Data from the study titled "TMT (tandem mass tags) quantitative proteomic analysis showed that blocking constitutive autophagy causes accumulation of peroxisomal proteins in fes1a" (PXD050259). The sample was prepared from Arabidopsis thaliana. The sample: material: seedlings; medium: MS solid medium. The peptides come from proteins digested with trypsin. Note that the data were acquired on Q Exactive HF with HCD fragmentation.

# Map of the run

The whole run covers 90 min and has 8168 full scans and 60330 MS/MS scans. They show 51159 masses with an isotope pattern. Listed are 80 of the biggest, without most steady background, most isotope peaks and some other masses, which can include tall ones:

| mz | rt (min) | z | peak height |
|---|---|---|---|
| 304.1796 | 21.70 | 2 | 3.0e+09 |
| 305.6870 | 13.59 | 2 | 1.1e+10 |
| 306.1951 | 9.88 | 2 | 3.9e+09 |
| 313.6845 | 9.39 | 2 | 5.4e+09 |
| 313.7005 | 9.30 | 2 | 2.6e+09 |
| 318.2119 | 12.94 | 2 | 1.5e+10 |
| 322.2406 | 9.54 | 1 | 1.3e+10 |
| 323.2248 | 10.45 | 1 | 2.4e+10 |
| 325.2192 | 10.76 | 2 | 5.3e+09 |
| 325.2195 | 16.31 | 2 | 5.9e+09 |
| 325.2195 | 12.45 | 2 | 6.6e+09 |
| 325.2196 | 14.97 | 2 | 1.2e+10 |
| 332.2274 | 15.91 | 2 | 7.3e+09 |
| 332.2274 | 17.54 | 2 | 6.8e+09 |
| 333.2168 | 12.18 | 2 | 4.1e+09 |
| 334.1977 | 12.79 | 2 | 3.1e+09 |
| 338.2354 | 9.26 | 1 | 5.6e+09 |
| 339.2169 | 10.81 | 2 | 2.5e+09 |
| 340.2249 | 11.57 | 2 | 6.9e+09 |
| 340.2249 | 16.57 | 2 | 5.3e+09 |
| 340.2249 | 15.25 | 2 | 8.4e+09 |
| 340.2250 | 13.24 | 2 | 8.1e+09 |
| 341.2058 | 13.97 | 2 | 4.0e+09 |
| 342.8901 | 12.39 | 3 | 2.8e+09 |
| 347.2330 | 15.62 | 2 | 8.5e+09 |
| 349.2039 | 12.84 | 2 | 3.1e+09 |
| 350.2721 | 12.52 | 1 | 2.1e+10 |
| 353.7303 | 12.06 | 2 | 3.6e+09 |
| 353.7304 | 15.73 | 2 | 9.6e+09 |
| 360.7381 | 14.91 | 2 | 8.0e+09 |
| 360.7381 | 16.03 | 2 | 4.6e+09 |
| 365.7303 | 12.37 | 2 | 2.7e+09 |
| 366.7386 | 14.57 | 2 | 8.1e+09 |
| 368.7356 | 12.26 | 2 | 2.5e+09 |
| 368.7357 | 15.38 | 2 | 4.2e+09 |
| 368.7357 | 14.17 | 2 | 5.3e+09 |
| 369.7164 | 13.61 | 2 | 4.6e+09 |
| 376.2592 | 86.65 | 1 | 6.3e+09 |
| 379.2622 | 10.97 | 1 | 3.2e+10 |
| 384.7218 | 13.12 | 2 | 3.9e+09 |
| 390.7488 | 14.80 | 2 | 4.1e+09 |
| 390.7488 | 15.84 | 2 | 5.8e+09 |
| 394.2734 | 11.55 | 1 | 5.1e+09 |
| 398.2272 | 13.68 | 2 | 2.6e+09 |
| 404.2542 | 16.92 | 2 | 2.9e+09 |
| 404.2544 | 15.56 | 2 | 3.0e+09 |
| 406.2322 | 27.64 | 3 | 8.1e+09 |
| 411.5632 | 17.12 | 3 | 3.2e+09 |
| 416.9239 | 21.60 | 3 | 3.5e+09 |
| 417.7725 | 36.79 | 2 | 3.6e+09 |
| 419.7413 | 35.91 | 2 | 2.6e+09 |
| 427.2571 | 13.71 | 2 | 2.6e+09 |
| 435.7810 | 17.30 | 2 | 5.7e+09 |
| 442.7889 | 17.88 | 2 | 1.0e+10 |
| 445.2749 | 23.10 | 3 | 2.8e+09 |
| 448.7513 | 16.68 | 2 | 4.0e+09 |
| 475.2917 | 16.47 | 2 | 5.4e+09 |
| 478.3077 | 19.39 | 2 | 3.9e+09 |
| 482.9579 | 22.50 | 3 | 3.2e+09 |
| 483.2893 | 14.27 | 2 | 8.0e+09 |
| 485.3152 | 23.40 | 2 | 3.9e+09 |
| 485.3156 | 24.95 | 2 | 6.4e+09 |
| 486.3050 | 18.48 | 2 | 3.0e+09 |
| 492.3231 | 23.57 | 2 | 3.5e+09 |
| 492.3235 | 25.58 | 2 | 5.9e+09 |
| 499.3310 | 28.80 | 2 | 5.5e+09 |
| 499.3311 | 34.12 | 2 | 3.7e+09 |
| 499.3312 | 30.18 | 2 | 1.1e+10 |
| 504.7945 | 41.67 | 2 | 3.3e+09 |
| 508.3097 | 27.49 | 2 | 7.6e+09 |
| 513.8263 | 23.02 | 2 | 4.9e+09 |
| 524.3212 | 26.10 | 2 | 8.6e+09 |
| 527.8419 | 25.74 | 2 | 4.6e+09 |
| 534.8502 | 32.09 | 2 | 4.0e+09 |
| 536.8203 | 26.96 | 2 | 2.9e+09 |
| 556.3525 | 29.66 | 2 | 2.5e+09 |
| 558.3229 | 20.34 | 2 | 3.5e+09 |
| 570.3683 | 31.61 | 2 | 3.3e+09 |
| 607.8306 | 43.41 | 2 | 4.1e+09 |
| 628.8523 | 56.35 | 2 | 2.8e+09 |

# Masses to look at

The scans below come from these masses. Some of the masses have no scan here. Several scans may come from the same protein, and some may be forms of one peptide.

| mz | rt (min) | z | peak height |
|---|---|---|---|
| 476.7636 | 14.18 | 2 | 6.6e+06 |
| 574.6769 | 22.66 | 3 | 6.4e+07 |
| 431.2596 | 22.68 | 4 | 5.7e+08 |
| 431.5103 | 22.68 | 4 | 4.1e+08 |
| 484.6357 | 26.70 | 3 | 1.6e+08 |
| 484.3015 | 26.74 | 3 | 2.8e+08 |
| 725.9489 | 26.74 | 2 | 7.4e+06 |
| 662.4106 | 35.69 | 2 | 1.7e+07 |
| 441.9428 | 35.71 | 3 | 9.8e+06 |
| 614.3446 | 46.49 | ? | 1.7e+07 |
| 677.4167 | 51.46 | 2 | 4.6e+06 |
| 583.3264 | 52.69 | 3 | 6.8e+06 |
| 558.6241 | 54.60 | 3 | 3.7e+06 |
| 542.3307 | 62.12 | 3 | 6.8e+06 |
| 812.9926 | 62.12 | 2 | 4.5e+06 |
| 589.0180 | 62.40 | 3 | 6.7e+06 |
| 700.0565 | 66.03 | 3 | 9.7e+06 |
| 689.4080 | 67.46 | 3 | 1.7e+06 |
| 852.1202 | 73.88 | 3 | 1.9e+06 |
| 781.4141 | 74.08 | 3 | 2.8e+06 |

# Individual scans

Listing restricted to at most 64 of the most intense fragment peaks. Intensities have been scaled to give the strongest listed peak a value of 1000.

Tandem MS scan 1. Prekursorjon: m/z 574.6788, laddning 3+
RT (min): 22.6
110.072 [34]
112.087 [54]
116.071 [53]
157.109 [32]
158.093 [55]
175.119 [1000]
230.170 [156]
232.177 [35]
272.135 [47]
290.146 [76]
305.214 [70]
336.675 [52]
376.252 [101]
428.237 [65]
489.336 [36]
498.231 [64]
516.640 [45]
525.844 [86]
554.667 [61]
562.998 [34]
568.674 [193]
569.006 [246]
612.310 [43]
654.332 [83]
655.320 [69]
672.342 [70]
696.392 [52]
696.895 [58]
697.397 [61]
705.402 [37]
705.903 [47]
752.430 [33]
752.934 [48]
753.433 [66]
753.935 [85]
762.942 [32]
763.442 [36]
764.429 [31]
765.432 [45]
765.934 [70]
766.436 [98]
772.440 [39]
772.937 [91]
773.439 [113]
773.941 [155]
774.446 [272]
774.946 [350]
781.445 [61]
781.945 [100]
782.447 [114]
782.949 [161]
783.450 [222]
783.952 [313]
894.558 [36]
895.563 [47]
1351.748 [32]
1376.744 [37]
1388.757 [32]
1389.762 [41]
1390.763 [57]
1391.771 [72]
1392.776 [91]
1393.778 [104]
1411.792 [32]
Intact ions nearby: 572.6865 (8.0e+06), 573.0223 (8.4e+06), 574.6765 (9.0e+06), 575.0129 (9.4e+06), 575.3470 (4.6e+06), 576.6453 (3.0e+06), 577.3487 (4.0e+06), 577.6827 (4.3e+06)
Assigned peaks: 112.09 imm(R-NH3) | 157.11 y1-H2O | 158.09 y1-NH3 | 175.12 y1 | 272.14 y2-H2O | 290.15 y2 | 305.21 whole tag | 336.68 y5^2+ | 376.25 b1 | 428.24 y3-H2O | 489.34 b2 | 498.23 internal PERD | 525.84 b4^2+ | 568.67 parent-H2O^3+ | 569.01 parent-NH3^3+ | 654.33 y5-H2O | 655.32 y5-NH3 | 672.34 y5
Suggested sequence: (+304.21)-ALK(+304.21)EPERDR [0.99]

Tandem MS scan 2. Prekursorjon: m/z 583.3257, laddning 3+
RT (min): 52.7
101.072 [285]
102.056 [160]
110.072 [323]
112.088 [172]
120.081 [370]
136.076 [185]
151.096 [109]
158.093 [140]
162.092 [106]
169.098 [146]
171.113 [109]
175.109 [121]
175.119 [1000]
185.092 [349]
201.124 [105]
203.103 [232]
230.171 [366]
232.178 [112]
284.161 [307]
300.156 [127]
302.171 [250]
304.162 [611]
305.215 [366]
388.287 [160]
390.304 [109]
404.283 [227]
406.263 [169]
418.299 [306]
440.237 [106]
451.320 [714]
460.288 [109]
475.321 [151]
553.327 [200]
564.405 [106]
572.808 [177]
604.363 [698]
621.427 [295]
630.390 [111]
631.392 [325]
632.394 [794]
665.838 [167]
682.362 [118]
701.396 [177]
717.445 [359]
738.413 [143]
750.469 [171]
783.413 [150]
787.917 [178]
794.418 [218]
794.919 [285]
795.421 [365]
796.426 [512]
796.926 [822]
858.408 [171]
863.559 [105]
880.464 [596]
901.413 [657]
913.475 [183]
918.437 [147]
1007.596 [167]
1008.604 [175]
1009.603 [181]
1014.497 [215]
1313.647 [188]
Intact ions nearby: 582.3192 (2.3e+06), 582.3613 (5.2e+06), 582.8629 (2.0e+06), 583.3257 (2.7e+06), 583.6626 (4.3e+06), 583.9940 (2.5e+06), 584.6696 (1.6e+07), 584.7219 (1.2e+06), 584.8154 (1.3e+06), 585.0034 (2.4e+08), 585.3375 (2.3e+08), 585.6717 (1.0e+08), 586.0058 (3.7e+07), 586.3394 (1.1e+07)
Assigned peaks: 101.07 imm(Q) | 102.06 imm(E) | 112.09 imm(R-NH3) | 158.09 y1-NH3 | 175.12 y1 | 300.16 internal GEL | 304.16 y2 | 305.22 whole tag | 390.30 a1 | 418.30 b1 | 475.32 b2 | 572.81 y10^2+ | 604.36 b3 | 665.84 y12^2+ | 717.45 b4 | 901.41 y8-NH3 | 918.44 y8 | 1014.50 y9-NH3 | 1313.65 y12-NH3
Suggested sequence: (+304.21)-IGELIGGSQREER [0.99]

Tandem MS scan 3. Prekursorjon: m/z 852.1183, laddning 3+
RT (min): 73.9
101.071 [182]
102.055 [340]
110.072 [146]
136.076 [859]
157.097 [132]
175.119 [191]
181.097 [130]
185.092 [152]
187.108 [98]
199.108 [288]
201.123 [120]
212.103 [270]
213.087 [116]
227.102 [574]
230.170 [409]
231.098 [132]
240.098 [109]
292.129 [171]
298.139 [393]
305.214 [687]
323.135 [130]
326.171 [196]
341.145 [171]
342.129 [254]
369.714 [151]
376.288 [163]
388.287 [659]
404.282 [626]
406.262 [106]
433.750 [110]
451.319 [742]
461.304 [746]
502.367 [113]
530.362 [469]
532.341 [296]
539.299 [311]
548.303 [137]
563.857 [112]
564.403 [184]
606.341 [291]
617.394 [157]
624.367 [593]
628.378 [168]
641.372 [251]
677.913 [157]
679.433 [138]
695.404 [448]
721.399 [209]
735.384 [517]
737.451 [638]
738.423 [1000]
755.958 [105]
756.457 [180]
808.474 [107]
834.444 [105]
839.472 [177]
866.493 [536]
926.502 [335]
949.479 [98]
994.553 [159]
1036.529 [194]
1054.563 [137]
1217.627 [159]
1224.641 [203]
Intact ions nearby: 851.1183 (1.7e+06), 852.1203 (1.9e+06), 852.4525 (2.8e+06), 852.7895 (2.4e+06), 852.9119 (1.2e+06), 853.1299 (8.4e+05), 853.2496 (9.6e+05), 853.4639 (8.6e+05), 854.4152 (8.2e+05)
Assigned peaks: 101.07 imm(Q) | 102.06 imm(E) | 136.08 imm(Y) | 175.12 y1 | 305.21 whole tag | 369.71 y7^2+ | 376.29 a1 | 404.28 b1 | 461.30 b2 | 624.37 b3 | 641.37 y6 | 721.40 y7-NH3 | 737.45 b4 | 738.42 y7 | 839.47 y8 | 866.49 b5 | 926.50 y9 | 994.55 b6 | 1054.56 y10 | 1217.63 y11 | 1224.64 b8
Suggested sequence: (+304.21)-VGYLEQTEIYQSTPPGLQAR [0.99]

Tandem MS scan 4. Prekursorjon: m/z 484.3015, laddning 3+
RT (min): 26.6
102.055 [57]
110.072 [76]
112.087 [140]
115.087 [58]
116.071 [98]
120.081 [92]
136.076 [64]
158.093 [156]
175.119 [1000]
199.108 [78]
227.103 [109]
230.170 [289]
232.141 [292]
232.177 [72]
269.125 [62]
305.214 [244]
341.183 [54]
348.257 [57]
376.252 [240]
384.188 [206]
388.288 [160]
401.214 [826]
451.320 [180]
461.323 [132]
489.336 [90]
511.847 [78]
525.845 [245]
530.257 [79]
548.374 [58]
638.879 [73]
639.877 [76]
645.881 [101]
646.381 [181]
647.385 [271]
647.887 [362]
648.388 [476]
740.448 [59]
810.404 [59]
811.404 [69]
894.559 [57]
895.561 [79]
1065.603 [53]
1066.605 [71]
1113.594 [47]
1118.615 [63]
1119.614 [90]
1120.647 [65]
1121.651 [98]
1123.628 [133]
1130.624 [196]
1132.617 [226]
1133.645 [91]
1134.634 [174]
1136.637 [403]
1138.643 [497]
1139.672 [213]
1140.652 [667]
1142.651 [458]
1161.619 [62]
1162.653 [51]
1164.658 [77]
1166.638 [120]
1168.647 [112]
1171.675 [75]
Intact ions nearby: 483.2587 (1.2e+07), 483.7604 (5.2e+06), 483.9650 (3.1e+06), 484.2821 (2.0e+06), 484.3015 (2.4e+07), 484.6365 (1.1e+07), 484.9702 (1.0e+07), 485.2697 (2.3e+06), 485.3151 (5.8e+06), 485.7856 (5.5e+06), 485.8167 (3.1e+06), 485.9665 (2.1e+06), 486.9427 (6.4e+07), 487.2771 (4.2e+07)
Against scan 1, this peptide measures about 271.13 Da lighter. Recurring here: that scan's b1, b2, b4^2+ and y1. Moved by the same mass: that scan's y5 to 401.21 (y3 here).
Assigned peaks: 102.06 imm(E) | 112.09 imm(R-NH3) | 158.09 y1-NH3 | 175.12 y1 | 305.21 whole tag | 348.26 a1 | 376.25 b1 | 384.19 y3-NH3 | 401.21 y3 | 461.32 b3^2+ | 489.34 b2 | 525.85 b4^2+ | 530.26 y4
Suggested sequence: (+304.21)-ALK(+304.21)EPER [0.99]

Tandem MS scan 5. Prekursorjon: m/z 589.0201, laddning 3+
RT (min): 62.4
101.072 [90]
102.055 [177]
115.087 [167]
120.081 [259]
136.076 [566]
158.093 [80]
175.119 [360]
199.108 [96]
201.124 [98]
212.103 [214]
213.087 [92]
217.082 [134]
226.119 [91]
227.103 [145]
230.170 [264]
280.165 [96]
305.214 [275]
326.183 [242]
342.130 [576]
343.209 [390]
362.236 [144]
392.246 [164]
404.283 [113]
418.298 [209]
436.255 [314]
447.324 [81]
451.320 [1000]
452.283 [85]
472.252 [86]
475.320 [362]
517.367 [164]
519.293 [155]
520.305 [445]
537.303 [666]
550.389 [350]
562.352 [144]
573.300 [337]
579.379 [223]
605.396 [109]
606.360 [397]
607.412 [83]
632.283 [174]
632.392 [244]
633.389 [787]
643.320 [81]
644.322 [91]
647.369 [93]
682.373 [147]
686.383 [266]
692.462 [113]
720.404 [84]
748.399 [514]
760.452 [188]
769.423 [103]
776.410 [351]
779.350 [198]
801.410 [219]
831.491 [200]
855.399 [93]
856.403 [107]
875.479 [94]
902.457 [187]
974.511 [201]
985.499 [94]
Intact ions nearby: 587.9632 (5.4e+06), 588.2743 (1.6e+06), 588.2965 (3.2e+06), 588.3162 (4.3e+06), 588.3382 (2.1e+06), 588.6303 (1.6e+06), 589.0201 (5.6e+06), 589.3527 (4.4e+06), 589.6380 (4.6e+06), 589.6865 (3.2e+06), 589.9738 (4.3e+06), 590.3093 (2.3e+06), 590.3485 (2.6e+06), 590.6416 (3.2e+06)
Assigned peaks: 101.07 imm(Q) | 102.06 imm(E) | 305.21 whole tag | 342.13 internal PED | 362.24 b1 | 451.32 y1 | 520.31 b3 | 562.35 y2-NH3 | 579.38 y2 | 605.40 a4 | 633.39 b4 | 692.46 y3 | 974.51 b7
Suggested sequence: (+304.21)-GSALPEDVLQK(+304.21) [0.99]

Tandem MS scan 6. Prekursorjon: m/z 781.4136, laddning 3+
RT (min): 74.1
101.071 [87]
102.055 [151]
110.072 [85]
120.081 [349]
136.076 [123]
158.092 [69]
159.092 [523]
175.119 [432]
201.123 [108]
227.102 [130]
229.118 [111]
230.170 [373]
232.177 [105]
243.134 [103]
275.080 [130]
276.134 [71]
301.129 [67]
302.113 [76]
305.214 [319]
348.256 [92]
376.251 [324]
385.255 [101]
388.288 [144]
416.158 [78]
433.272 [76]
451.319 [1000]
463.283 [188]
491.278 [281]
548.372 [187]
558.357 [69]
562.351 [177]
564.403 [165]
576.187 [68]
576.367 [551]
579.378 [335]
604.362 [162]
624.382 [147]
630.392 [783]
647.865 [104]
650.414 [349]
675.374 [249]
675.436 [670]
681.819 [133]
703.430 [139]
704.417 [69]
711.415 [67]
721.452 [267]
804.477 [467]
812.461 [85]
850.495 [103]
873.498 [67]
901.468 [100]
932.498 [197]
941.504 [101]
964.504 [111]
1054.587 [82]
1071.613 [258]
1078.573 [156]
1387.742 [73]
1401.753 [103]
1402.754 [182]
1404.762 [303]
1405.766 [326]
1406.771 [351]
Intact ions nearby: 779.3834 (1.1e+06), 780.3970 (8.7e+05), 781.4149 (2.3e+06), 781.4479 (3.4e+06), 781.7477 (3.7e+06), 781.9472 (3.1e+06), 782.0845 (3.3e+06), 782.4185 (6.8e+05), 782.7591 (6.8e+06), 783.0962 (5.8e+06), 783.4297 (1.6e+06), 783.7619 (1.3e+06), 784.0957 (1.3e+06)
Assigned peaks: 101.07 imm(Q) | 102.06 imm(E) | 159.09 imm(W) | 201.12 internal SL | 229.12 internal VE | 243.13 internal LE | 275.08 internal C(+57.02)N | 301.13 internal NW | 302.11 internal WD | 305.21 whole tag | 348.26 a1 | 376.25 b1 | 416.16 internal NWD | 451.32 y1 | 463.28 b2 | 548.37 a3 | 558.36 b3-H2O | 562.35 y2-NH3 | 576.19 internal C(+57.02)NWD | 576.37 b3 | 579.38 y2 | 650.41 y3 | 675.44 b4 | 721.45 y4 | 804.48 b5 | 850.50 y5 | 964.50 b6
Suggested sequence: (+304.21)-ASLVEC(+57.02)NWDLEAAQK(+304.21) [0.99]

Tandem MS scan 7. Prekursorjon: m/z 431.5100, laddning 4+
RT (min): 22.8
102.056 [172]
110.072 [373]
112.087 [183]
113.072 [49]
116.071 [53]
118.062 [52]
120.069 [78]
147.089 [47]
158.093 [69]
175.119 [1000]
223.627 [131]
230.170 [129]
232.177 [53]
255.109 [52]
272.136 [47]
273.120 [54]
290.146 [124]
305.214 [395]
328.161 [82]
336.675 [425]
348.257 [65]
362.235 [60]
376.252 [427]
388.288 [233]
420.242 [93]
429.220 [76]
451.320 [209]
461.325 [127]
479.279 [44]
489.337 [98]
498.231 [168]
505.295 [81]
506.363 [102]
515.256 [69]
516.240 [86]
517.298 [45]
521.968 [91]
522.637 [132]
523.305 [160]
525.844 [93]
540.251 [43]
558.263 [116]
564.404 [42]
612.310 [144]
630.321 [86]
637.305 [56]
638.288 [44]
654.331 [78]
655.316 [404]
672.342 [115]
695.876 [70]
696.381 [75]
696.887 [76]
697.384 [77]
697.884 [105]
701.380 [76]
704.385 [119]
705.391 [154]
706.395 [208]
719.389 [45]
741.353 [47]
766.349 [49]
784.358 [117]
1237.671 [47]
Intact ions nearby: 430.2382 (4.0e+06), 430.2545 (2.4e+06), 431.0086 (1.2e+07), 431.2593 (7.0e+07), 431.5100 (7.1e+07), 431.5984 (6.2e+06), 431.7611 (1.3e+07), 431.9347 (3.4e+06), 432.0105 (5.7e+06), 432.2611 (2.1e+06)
Assigned peaks: 102.06 imm(E) | 112.09 imm(R-NH3) | 158.09 y1-NH3 | 175.12 y1 | 223.63 y3^2+ | 272.14 y2-H2O | 273.12 y2-NH3 | 290.15 y2 | 305.21 whole tag | 328.16 y5-NH3^2+ | 336.68 y5^2+ | 348.26 a1 | 376.25 b1 | 429.22 y3-NH3 | 461.33 b3^2+ | 489.34 b2 | 498.23 internal PERD | 525.84 b4^2+ | 558.26 y4-NH3 | 654.33 y5-H2O | 655.32 y5-NH3 | 672.34 y5 | 784.36 y6-NH3
Suggested sequence: (+304.21)-ALK(+304.21)EPERDR selected as M+1 [0.99]

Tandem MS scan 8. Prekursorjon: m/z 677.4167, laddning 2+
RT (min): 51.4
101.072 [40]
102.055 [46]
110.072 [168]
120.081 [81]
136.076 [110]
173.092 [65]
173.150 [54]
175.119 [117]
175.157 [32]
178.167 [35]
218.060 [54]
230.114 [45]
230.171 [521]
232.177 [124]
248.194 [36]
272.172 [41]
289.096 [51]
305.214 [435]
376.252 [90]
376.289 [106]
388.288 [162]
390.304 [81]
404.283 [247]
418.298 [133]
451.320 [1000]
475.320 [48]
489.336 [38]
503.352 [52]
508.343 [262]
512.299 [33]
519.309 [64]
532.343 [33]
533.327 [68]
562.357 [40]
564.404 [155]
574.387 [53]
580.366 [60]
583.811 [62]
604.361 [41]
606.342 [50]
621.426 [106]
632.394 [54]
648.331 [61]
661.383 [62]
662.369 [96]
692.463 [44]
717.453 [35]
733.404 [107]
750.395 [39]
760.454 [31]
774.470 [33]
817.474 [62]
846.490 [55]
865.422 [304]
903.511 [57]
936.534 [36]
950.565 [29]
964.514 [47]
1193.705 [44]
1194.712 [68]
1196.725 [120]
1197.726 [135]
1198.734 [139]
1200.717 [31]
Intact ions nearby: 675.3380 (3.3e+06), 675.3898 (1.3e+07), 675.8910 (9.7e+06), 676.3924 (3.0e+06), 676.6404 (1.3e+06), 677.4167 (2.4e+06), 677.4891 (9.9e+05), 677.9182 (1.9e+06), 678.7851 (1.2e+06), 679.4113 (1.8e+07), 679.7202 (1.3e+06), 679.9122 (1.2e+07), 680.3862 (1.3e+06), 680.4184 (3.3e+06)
Assigned peaks: 102.06 imm(E) | 305.21 whole tag | 376.29 a1 | 404.28 b1 | 451.32 y1 | 508.34 y2 | 533.33 b2 | 621.43 y3 | 662.37 b3 | 692.46 y4 | 733.40 b4 | 846.49 b5 | 903.51 b6
Suggested sequence: (+304.21)-VEEALGK(+304.21) [0.85]

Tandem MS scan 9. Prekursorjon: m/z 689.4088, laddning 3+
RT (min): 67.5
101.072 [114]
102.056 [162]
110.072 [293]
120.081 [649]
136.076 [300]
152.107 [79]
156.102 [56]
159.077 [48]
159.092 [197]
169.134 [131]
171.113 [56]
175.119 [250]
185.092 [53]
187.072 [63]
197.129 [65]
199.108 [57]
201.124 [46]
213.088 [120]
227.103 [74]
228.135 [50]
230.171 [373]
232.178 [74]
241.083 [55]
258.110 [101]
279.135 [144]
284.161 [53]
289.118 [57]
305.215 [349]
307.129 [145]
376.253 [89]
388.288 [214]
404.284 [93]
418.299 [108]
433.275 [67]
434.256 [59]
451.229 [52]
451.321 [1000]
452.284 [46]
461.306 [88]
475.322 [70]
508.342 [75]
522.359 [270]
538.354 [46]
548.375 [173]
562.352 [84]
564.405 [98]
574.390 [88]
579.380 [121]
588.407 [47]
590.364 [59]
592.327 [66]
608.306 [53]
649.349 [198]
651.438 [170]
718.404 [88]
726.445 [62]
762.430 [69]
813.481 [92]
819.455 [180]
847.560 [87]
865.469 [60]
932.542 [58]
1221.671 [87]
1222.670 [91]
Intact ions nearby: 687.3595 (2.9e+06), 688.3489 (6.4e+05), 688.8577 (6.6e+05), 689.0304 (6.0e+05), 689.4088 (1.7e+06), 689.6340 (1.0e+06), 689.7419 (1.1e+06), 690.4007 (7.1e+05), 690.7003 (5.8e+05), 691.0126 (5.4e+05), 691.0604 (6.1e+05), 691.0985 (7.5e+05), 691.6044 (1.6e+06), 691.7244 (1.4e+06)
Assigned peaks: 102.06 imm(E) | 228.14 internal GLG | 284.16 internal PVS | 305.22 whole tag | 434.26 b1 | 451.32 y1 | 564.41 y2 | 649.35 b3 | 651.44 y3 | 762.43 b4 | 819.46 b5 | 847.56 y5 | 932.54 b6
Suggested sequence: (+304.21)-ETNIGLGETPVSIK(+304.21) [0.90]

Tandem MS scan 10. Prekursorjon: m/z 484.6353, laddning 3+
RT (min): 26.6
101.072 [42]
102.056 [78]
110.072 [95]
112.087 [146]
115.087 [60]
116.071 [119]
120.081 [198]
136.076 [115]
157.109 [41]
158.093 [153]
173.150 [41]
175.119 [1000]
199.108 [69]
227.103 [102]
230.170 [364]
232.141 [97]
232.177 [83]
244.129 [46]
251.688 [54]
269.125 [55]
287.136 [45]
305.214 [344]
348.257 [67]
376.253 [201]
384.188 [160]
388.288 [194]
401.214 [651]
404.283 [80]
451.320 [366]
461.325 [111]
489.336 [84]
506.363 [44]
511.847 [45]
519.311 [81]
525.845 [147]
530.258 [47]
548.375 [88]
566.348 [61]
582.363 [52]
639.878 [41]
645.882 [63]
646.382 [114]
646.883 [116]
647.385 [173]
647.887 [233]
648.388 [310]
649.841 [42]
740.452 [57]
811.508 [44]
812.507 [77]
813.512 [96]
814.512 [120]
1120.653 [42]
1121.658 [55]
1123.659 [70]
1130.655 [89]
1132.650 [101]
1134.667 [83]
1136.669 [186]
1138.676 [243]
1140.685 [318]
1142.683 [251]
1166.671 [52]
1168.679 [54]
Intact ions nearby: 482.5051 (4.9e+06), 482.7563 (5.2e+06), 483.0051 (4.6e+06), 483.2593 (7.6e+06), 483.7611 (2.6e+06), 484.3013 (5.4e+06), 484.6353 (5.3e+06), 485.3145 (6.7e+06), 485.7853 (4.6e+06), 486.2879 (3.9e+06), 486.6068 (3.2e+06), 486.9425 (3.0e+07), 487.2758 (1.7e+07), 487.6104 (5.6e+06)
Assigned peaks: 102.06 imm(E) | 112.09 imm(R-NH3) | 157.11 y1-H2O | 158.09 y1-NH3 | 175.12 y1 | 287.14 y2-NH3 | 305.21 whole tag | 348.26 a1 | 376.25 b1 | 384.19 y3-NH3 | 401.21 y3 | 461.33 b3^2+ | 489.34 b2 | 525.85 b4^2+ | 530.26 y4
Suggested sequence: (+304.21)-ALK(+304.21)EPER selected as M+1 [0.98]

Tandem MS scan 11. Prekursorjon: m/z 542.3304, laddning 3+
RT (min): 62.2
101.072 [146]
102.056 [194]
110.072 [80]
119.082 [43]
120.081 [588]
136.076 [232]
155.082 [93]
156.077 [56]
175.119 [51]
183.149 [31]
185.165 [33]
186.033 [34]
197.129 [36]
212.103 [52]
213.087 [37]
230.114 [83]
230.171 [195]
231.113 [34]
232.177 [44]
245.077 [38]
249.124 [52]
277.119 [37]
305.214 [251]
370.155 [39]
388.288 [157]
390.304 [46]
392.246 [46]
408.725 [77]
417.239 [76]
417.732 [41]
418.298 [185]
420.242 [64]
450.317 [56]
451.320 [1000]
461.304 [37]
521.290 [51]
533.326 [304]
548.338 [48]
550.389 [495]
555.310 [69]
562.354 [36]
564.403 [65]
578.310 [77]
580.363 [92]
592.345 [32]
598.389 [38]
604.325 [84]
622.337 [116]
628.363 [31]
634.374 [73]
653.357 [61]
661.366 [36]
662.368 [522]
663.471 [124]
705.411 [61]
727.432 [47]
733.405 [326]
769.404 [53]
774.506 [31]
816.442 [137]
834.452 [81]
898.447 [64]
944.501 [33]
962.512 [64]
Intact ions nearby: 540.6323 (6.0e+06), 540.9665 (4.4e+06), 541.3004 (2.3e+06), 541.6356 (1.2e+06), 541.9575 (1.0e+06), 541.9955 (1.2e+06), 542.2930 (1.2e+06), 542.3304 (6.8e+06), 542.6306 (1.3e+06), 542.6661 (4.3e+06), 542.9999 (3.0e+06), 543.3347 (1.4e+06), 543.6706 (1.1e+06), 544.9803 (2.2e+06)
Assigned peaks: 101.07 imm(Q) | 102.06 imm(E) | 212.10 internal TQ-H2O | 230.11 internal TQ | 245.08 internal DE | 305.21 whole tag | 390.30 a1 | 418.30 b1 | 451.32 y1 | 533.33 b2 | 550.39 y2 | 634.37 a3 | 662.37 b3 | 663.47 y3 | 705.41 a4 | 733.41 b4 | 774.51 y4-NH3 | 816.44 b5-H2O | 834.45 b5 | 944.50 b6-H2O | 962.51 b6
Suggested sequence: (+304.21)-IDEATQLVK(+304.21) [0.99]

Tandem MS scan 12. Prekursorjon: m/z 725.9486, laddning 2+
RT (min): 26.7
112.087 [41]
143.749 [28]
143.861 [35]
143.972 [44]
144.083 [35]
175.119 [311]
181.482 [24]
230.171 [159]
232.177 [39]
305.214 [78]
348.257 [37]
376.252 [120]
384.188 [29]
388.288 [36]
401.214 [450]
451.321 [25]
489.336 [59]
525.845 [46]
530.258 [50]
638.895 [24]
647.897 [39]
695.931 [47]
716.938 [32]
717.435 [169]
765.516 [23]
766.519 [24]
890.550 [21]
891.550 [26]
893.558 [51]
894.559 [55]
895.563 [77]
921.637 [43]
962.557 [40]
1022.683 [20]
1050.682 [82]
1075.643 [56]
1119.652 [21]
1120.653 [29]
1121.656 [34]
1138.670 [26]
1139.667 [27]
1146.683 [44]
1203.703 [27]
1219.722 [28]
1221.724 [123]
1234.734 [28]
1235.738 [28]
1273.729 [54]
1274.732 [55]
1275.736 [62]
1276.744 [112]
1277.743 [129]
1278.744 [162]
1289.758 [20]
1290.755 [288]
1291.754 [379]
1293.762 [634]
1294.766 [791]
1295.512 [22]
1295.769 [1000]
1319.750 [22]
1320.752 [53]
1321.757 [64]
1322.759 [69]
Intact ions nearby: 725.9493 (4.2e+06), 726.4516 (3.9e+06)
Same neutral mass as scan 4, in a different charge state and at about the same time. The peaks in common include that scan's b1, b2, b4^2+, y1, y3 and y4.
Assigned peaks: 112.09 imm(R-NH3) | 175.12 y1 | 305.21 whole tag | 348.26 a1 | 376.25 b1 | 384.19 y3-NH3 | 401.21 y3 | 489.34 b2 | 525.85 b4^2+ | 530.26 y4 | 638.90 b6^2+ | 716.94 parent-H2O^2+ | 717.44 parent-NH3^2+ | 921.64 b3 | 962.56 y5 | 1022.68 a4 | 1050.68 b4 | 1075.64 y6
Suggested sequence: (+304.21)-ALK(+304.21)EPER [0.95]

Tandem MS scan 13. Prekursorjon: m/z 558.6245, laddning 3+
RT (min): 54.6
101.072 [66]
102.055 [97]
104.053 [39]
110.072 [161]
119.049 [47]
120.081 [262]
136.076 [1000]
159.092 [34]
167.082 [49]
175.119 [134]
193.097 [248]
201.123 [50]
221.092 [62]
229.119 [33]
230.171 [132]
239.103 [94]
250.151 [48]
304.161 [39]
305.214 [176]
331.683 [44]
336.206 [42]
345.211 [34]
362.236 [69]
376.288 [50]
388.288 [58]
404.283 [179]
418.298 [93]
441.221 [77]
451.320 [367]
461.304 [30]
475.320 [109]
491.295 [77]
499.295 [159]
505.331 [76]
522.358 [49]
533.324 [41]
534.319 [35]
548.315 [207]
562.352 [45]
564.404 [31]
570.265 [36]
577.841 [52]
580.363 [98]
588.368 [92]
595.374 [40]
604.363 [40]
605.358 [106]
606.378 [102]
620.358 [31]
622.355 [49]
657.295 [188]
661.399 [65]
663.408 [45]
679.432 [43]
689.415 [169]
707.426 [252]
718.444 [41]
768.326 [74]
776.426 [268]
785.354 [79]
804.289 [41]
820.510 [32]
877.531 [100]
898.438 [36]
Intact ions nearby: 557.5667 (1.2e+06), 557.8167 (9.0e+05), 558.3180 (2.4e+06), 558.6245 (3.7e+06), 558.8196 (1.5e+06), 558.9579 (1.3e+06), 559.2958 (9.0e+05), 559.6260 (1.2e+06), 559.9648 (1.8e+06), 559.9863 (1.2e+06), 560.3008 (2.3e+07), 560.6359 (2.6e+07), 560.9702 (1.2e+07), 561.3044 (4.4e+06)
Assigned peaks: 101.07 imm(Q) | 102.06 imm(E) | 110.07 imm(H) | 159.09 imm(W) | 175.12 y1 | 304.16 y2 | 305.21 whole tag | 441.22 y3 | 491.30 b1 | 548.32 b2 | 570.27 y4 | 657.30 y5 | 661.40 b3 | 768.33 y6-NH3 | 776.43 b4 | 785.35 y6 | 898.44 y7
Suggested sequence: (+304.21)-WGLDLQSEHER [0.99]

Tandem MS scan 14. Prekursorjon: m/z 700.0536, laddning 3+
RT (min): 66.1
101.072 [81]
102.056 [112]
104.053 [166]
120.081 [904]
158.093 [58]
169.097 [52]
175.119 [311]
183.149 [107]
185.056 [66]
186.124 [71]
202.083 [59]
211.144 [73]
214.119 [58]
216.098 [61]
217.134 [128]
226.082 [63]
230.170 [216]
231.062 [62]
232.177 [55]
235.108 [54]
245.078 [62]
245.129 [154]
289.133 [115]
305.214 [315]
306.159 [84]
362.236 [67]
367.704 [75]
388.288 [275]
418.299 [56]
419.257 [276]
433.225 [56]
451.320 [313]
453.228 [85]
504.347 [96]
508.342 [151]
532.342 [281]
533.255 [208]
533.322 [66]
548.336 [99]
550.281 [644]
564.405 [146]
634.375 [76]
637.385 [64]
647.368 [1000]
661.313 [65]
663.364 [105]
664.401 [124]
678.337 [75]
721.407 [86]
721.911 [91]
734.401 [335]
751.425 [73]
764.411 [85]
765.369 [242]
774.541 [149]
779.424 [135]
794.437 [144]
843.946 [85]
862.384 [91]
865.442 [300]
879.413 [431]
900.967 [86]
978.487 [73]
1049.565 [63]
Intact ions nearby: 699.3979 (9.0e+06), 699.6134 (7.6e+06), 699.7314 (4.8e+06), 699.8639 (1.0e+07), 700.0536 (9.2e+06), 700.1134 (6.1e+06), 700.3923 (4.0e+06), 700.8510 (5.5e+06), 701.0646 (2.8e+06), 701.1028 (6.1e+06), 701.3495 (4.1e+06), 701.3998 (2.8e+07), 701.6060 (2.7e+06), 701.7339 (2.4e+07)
Assigned peaks: 101.07 imm(Q) | 102.06 imm(E) | 104.05 imm(M) | 305.21 whole tag | 367.70 y4-NH3^2+ | 451.32 y1 | 508.34 y2 | 548.34 b3 | 637.39 y3 | 734.40 b5 | 751.43 y4 | 865.44 b6 | 1049.57 b8
Suggested sequence: (+304.21)-TAAEGMLAVAQNEGK(+304.21) [0.99]

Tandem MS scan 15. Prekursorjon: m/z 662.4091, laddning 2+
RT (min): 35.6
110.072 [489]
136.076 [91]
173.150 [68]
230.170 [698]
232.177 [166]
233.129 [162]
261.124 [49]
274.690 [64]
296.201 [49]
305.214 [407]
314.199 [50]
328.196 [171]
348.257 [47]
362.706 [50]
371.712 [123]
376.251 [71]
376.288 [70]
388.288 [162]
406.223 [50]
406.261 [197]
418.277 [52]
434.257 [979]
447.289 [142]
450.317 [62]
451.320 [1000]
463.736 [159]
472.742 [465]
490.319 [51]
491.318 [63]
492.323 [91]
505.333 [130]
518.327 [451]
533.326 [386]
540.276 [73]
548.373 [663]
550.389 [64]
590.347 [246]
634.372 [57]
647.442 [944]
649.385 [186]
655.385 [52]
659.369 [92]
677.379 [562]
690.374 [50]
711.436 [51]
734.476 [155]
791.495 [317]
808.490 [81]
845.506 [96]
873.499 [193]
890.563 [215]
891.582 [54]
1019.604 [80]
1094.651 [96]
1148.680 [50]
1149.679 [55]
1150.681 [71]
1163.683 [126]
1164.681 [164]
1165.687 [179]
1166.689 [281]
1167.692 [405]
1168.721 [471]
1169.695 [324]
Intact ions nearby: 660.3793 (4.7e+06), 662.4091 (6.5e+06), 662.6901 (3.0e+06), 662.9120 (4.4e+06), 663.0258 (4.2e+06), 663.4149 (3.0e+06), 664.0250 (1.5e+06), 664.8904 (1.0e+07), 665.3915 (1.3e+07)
Assigned peaks: 305.21 whole tag | 406.26 a1 | 434.26 b1 | 451.32 y1 | 505.33 a2 | 533.33 b2 | 550.39 y2 | 590.35 b3 | 647.44 y3 | 649.39 a4 | 659.37 b4-H2O | 677.38 b4 | 734.48 y4 | 791.50 y5 | 845.51 a6 | 873.50 b6 | 890.56 y6
Suggested sequence: (+304.21)-EVGSPVK(+304.21) [0.99]

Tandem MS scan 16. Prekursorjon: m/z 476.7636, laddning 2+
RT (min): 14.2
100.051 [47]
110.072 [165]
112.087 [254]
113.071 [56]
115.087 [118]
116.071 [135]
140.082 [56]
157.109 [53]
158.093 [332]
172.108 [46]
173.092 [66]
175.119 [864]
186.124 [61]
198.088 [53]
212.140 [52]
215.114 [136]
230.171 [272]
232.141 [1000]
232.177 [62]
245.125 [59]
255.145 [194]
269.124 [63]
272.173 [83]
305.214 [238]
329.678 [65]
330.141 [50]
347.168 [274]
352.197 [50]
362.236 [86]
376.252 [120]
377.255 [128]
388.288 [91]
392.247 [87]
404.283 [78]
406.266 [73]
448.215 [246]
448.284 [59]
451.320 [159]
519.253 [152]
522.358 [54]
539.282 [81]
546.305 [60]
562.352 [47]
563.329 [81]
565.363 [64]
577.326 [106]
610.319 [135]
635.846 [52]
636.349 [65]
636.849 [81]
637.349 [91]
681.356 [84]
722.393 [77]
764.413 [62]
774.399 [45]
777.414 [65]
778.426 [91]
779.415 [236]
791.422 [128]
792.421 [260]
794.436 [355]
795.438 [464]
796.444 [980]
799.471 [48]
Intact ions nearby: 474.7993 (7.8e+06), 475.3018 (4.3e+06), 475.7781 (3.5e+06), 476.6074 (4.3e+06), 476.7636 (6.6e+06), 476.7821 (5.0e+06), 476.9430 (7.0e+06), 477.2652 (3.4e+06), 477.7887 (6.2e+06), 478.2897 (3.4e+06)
Assigned peaks: none made
Suggested sequence: unknown

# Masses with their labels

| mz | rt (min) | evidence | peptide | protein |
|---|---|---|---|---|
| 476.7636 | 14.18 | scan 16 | unassigned | - |
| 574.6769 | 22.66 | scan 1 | (+304.21)-ALK(+304.21)EPERDR | RPL12B (or a close relative) |
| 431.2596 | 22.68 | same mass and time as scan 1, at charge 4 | (+304.21)-ALK(+304.21)EPERDR | RPL12B (or a close relative) |
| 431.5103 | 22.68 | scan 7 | (+304.21)-ALK(+304.21)EPERDR selected as M+1 | RPL12B (or a close relative) |
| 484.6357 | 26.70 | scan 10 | (+304.21)-ALK(+304.21)EPER selected as M+1 | RPL12B (or a close relative) |
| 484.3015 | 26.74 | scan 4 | (+304.21)-ALK(+304.21)EPER | RPL12B (or a close relative) |
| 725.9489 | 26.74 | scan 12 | (+304.21)-ALK(+304.21)EPER | RPL12B (or a close relative) |
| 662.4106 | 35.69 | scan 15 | (+304.21)-EVGSPVK(+304.21) | EFTS |
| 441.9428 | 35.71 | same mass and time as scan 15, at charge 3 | (+304.21)-EVGSPVK(+304.21) | EFTS |
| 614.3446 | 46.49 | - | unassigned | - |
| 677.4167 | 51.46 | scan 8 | (+304.21)-VEEALGK(+304.21) | PRP31 |
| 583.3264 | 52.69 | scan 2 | (+304.21)-IGELIGGSQREER | SYNO |
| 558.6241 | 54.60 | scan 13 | (+304.21)-WGLDLQSEHER | SYNO |
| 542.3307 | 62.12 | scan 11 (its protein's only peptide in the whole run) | (+304.21)-IDEATQLVK(+304.21) | At3g13150 (rests on one peptide) |
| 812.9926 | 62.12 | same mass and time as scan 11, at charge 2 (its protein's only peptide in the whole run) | (+304.21)-IDEATQLVK(+304.21) | At3g13150 (rests on one peptide) |
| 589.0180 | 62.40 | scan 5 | (+304.21)-GSALPEDVLQK(+304.21) | PRP31 |
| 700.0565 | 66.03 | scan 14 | (+304.21)-TAAEGMLAVAQNEGK(+304.21) | EFTS |
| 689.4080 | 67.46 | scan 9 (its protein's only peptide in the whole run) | (+304.21)-ETNIGLGETPVSIK(+304.21) | ARC3 (rests on one peptide) |
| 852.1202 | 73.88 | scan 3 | (+304.21)-VGYLEQTEIYQSTPPGLQAR | PRP31 |
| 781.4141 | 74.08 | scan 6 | (+304.21)-ASLVEC(+57.02)NWDLEAAQK(+304.21) | EFTS |

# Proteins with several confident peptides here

- Scans 1, 4, 7, 10 and 12: 2 peptides of Large ribosomal subunit protein uL11y (RPL12B, Q9LFH5). These scans cover residues 85-93 of its 166 residues. Each could also come from a close relative.
- Scans 2 and 13: 2 peptides of Asparagine--tRNA ligase, chloroplastic/mitochondrial (SYNO, O48593). These scans cover residues 433-443 and 488-500 of its 567 residues.
- Scans 3, 5 and 8: 3 peptides of U4/U6 small nuclear ribonucleoprotein Prp31 homolog (PRP31, Q8RXN6). These scans cover residues 70-76, 177-187 and 272-291 of its 485 residues.
- Scans 6, 14 and 15: 3 peptides of Elongation factor Ts, mitochondrial (EFTS, Q5XF75). These scans cover residues 94-108, 125-139 and 362-368 of its 395 residues.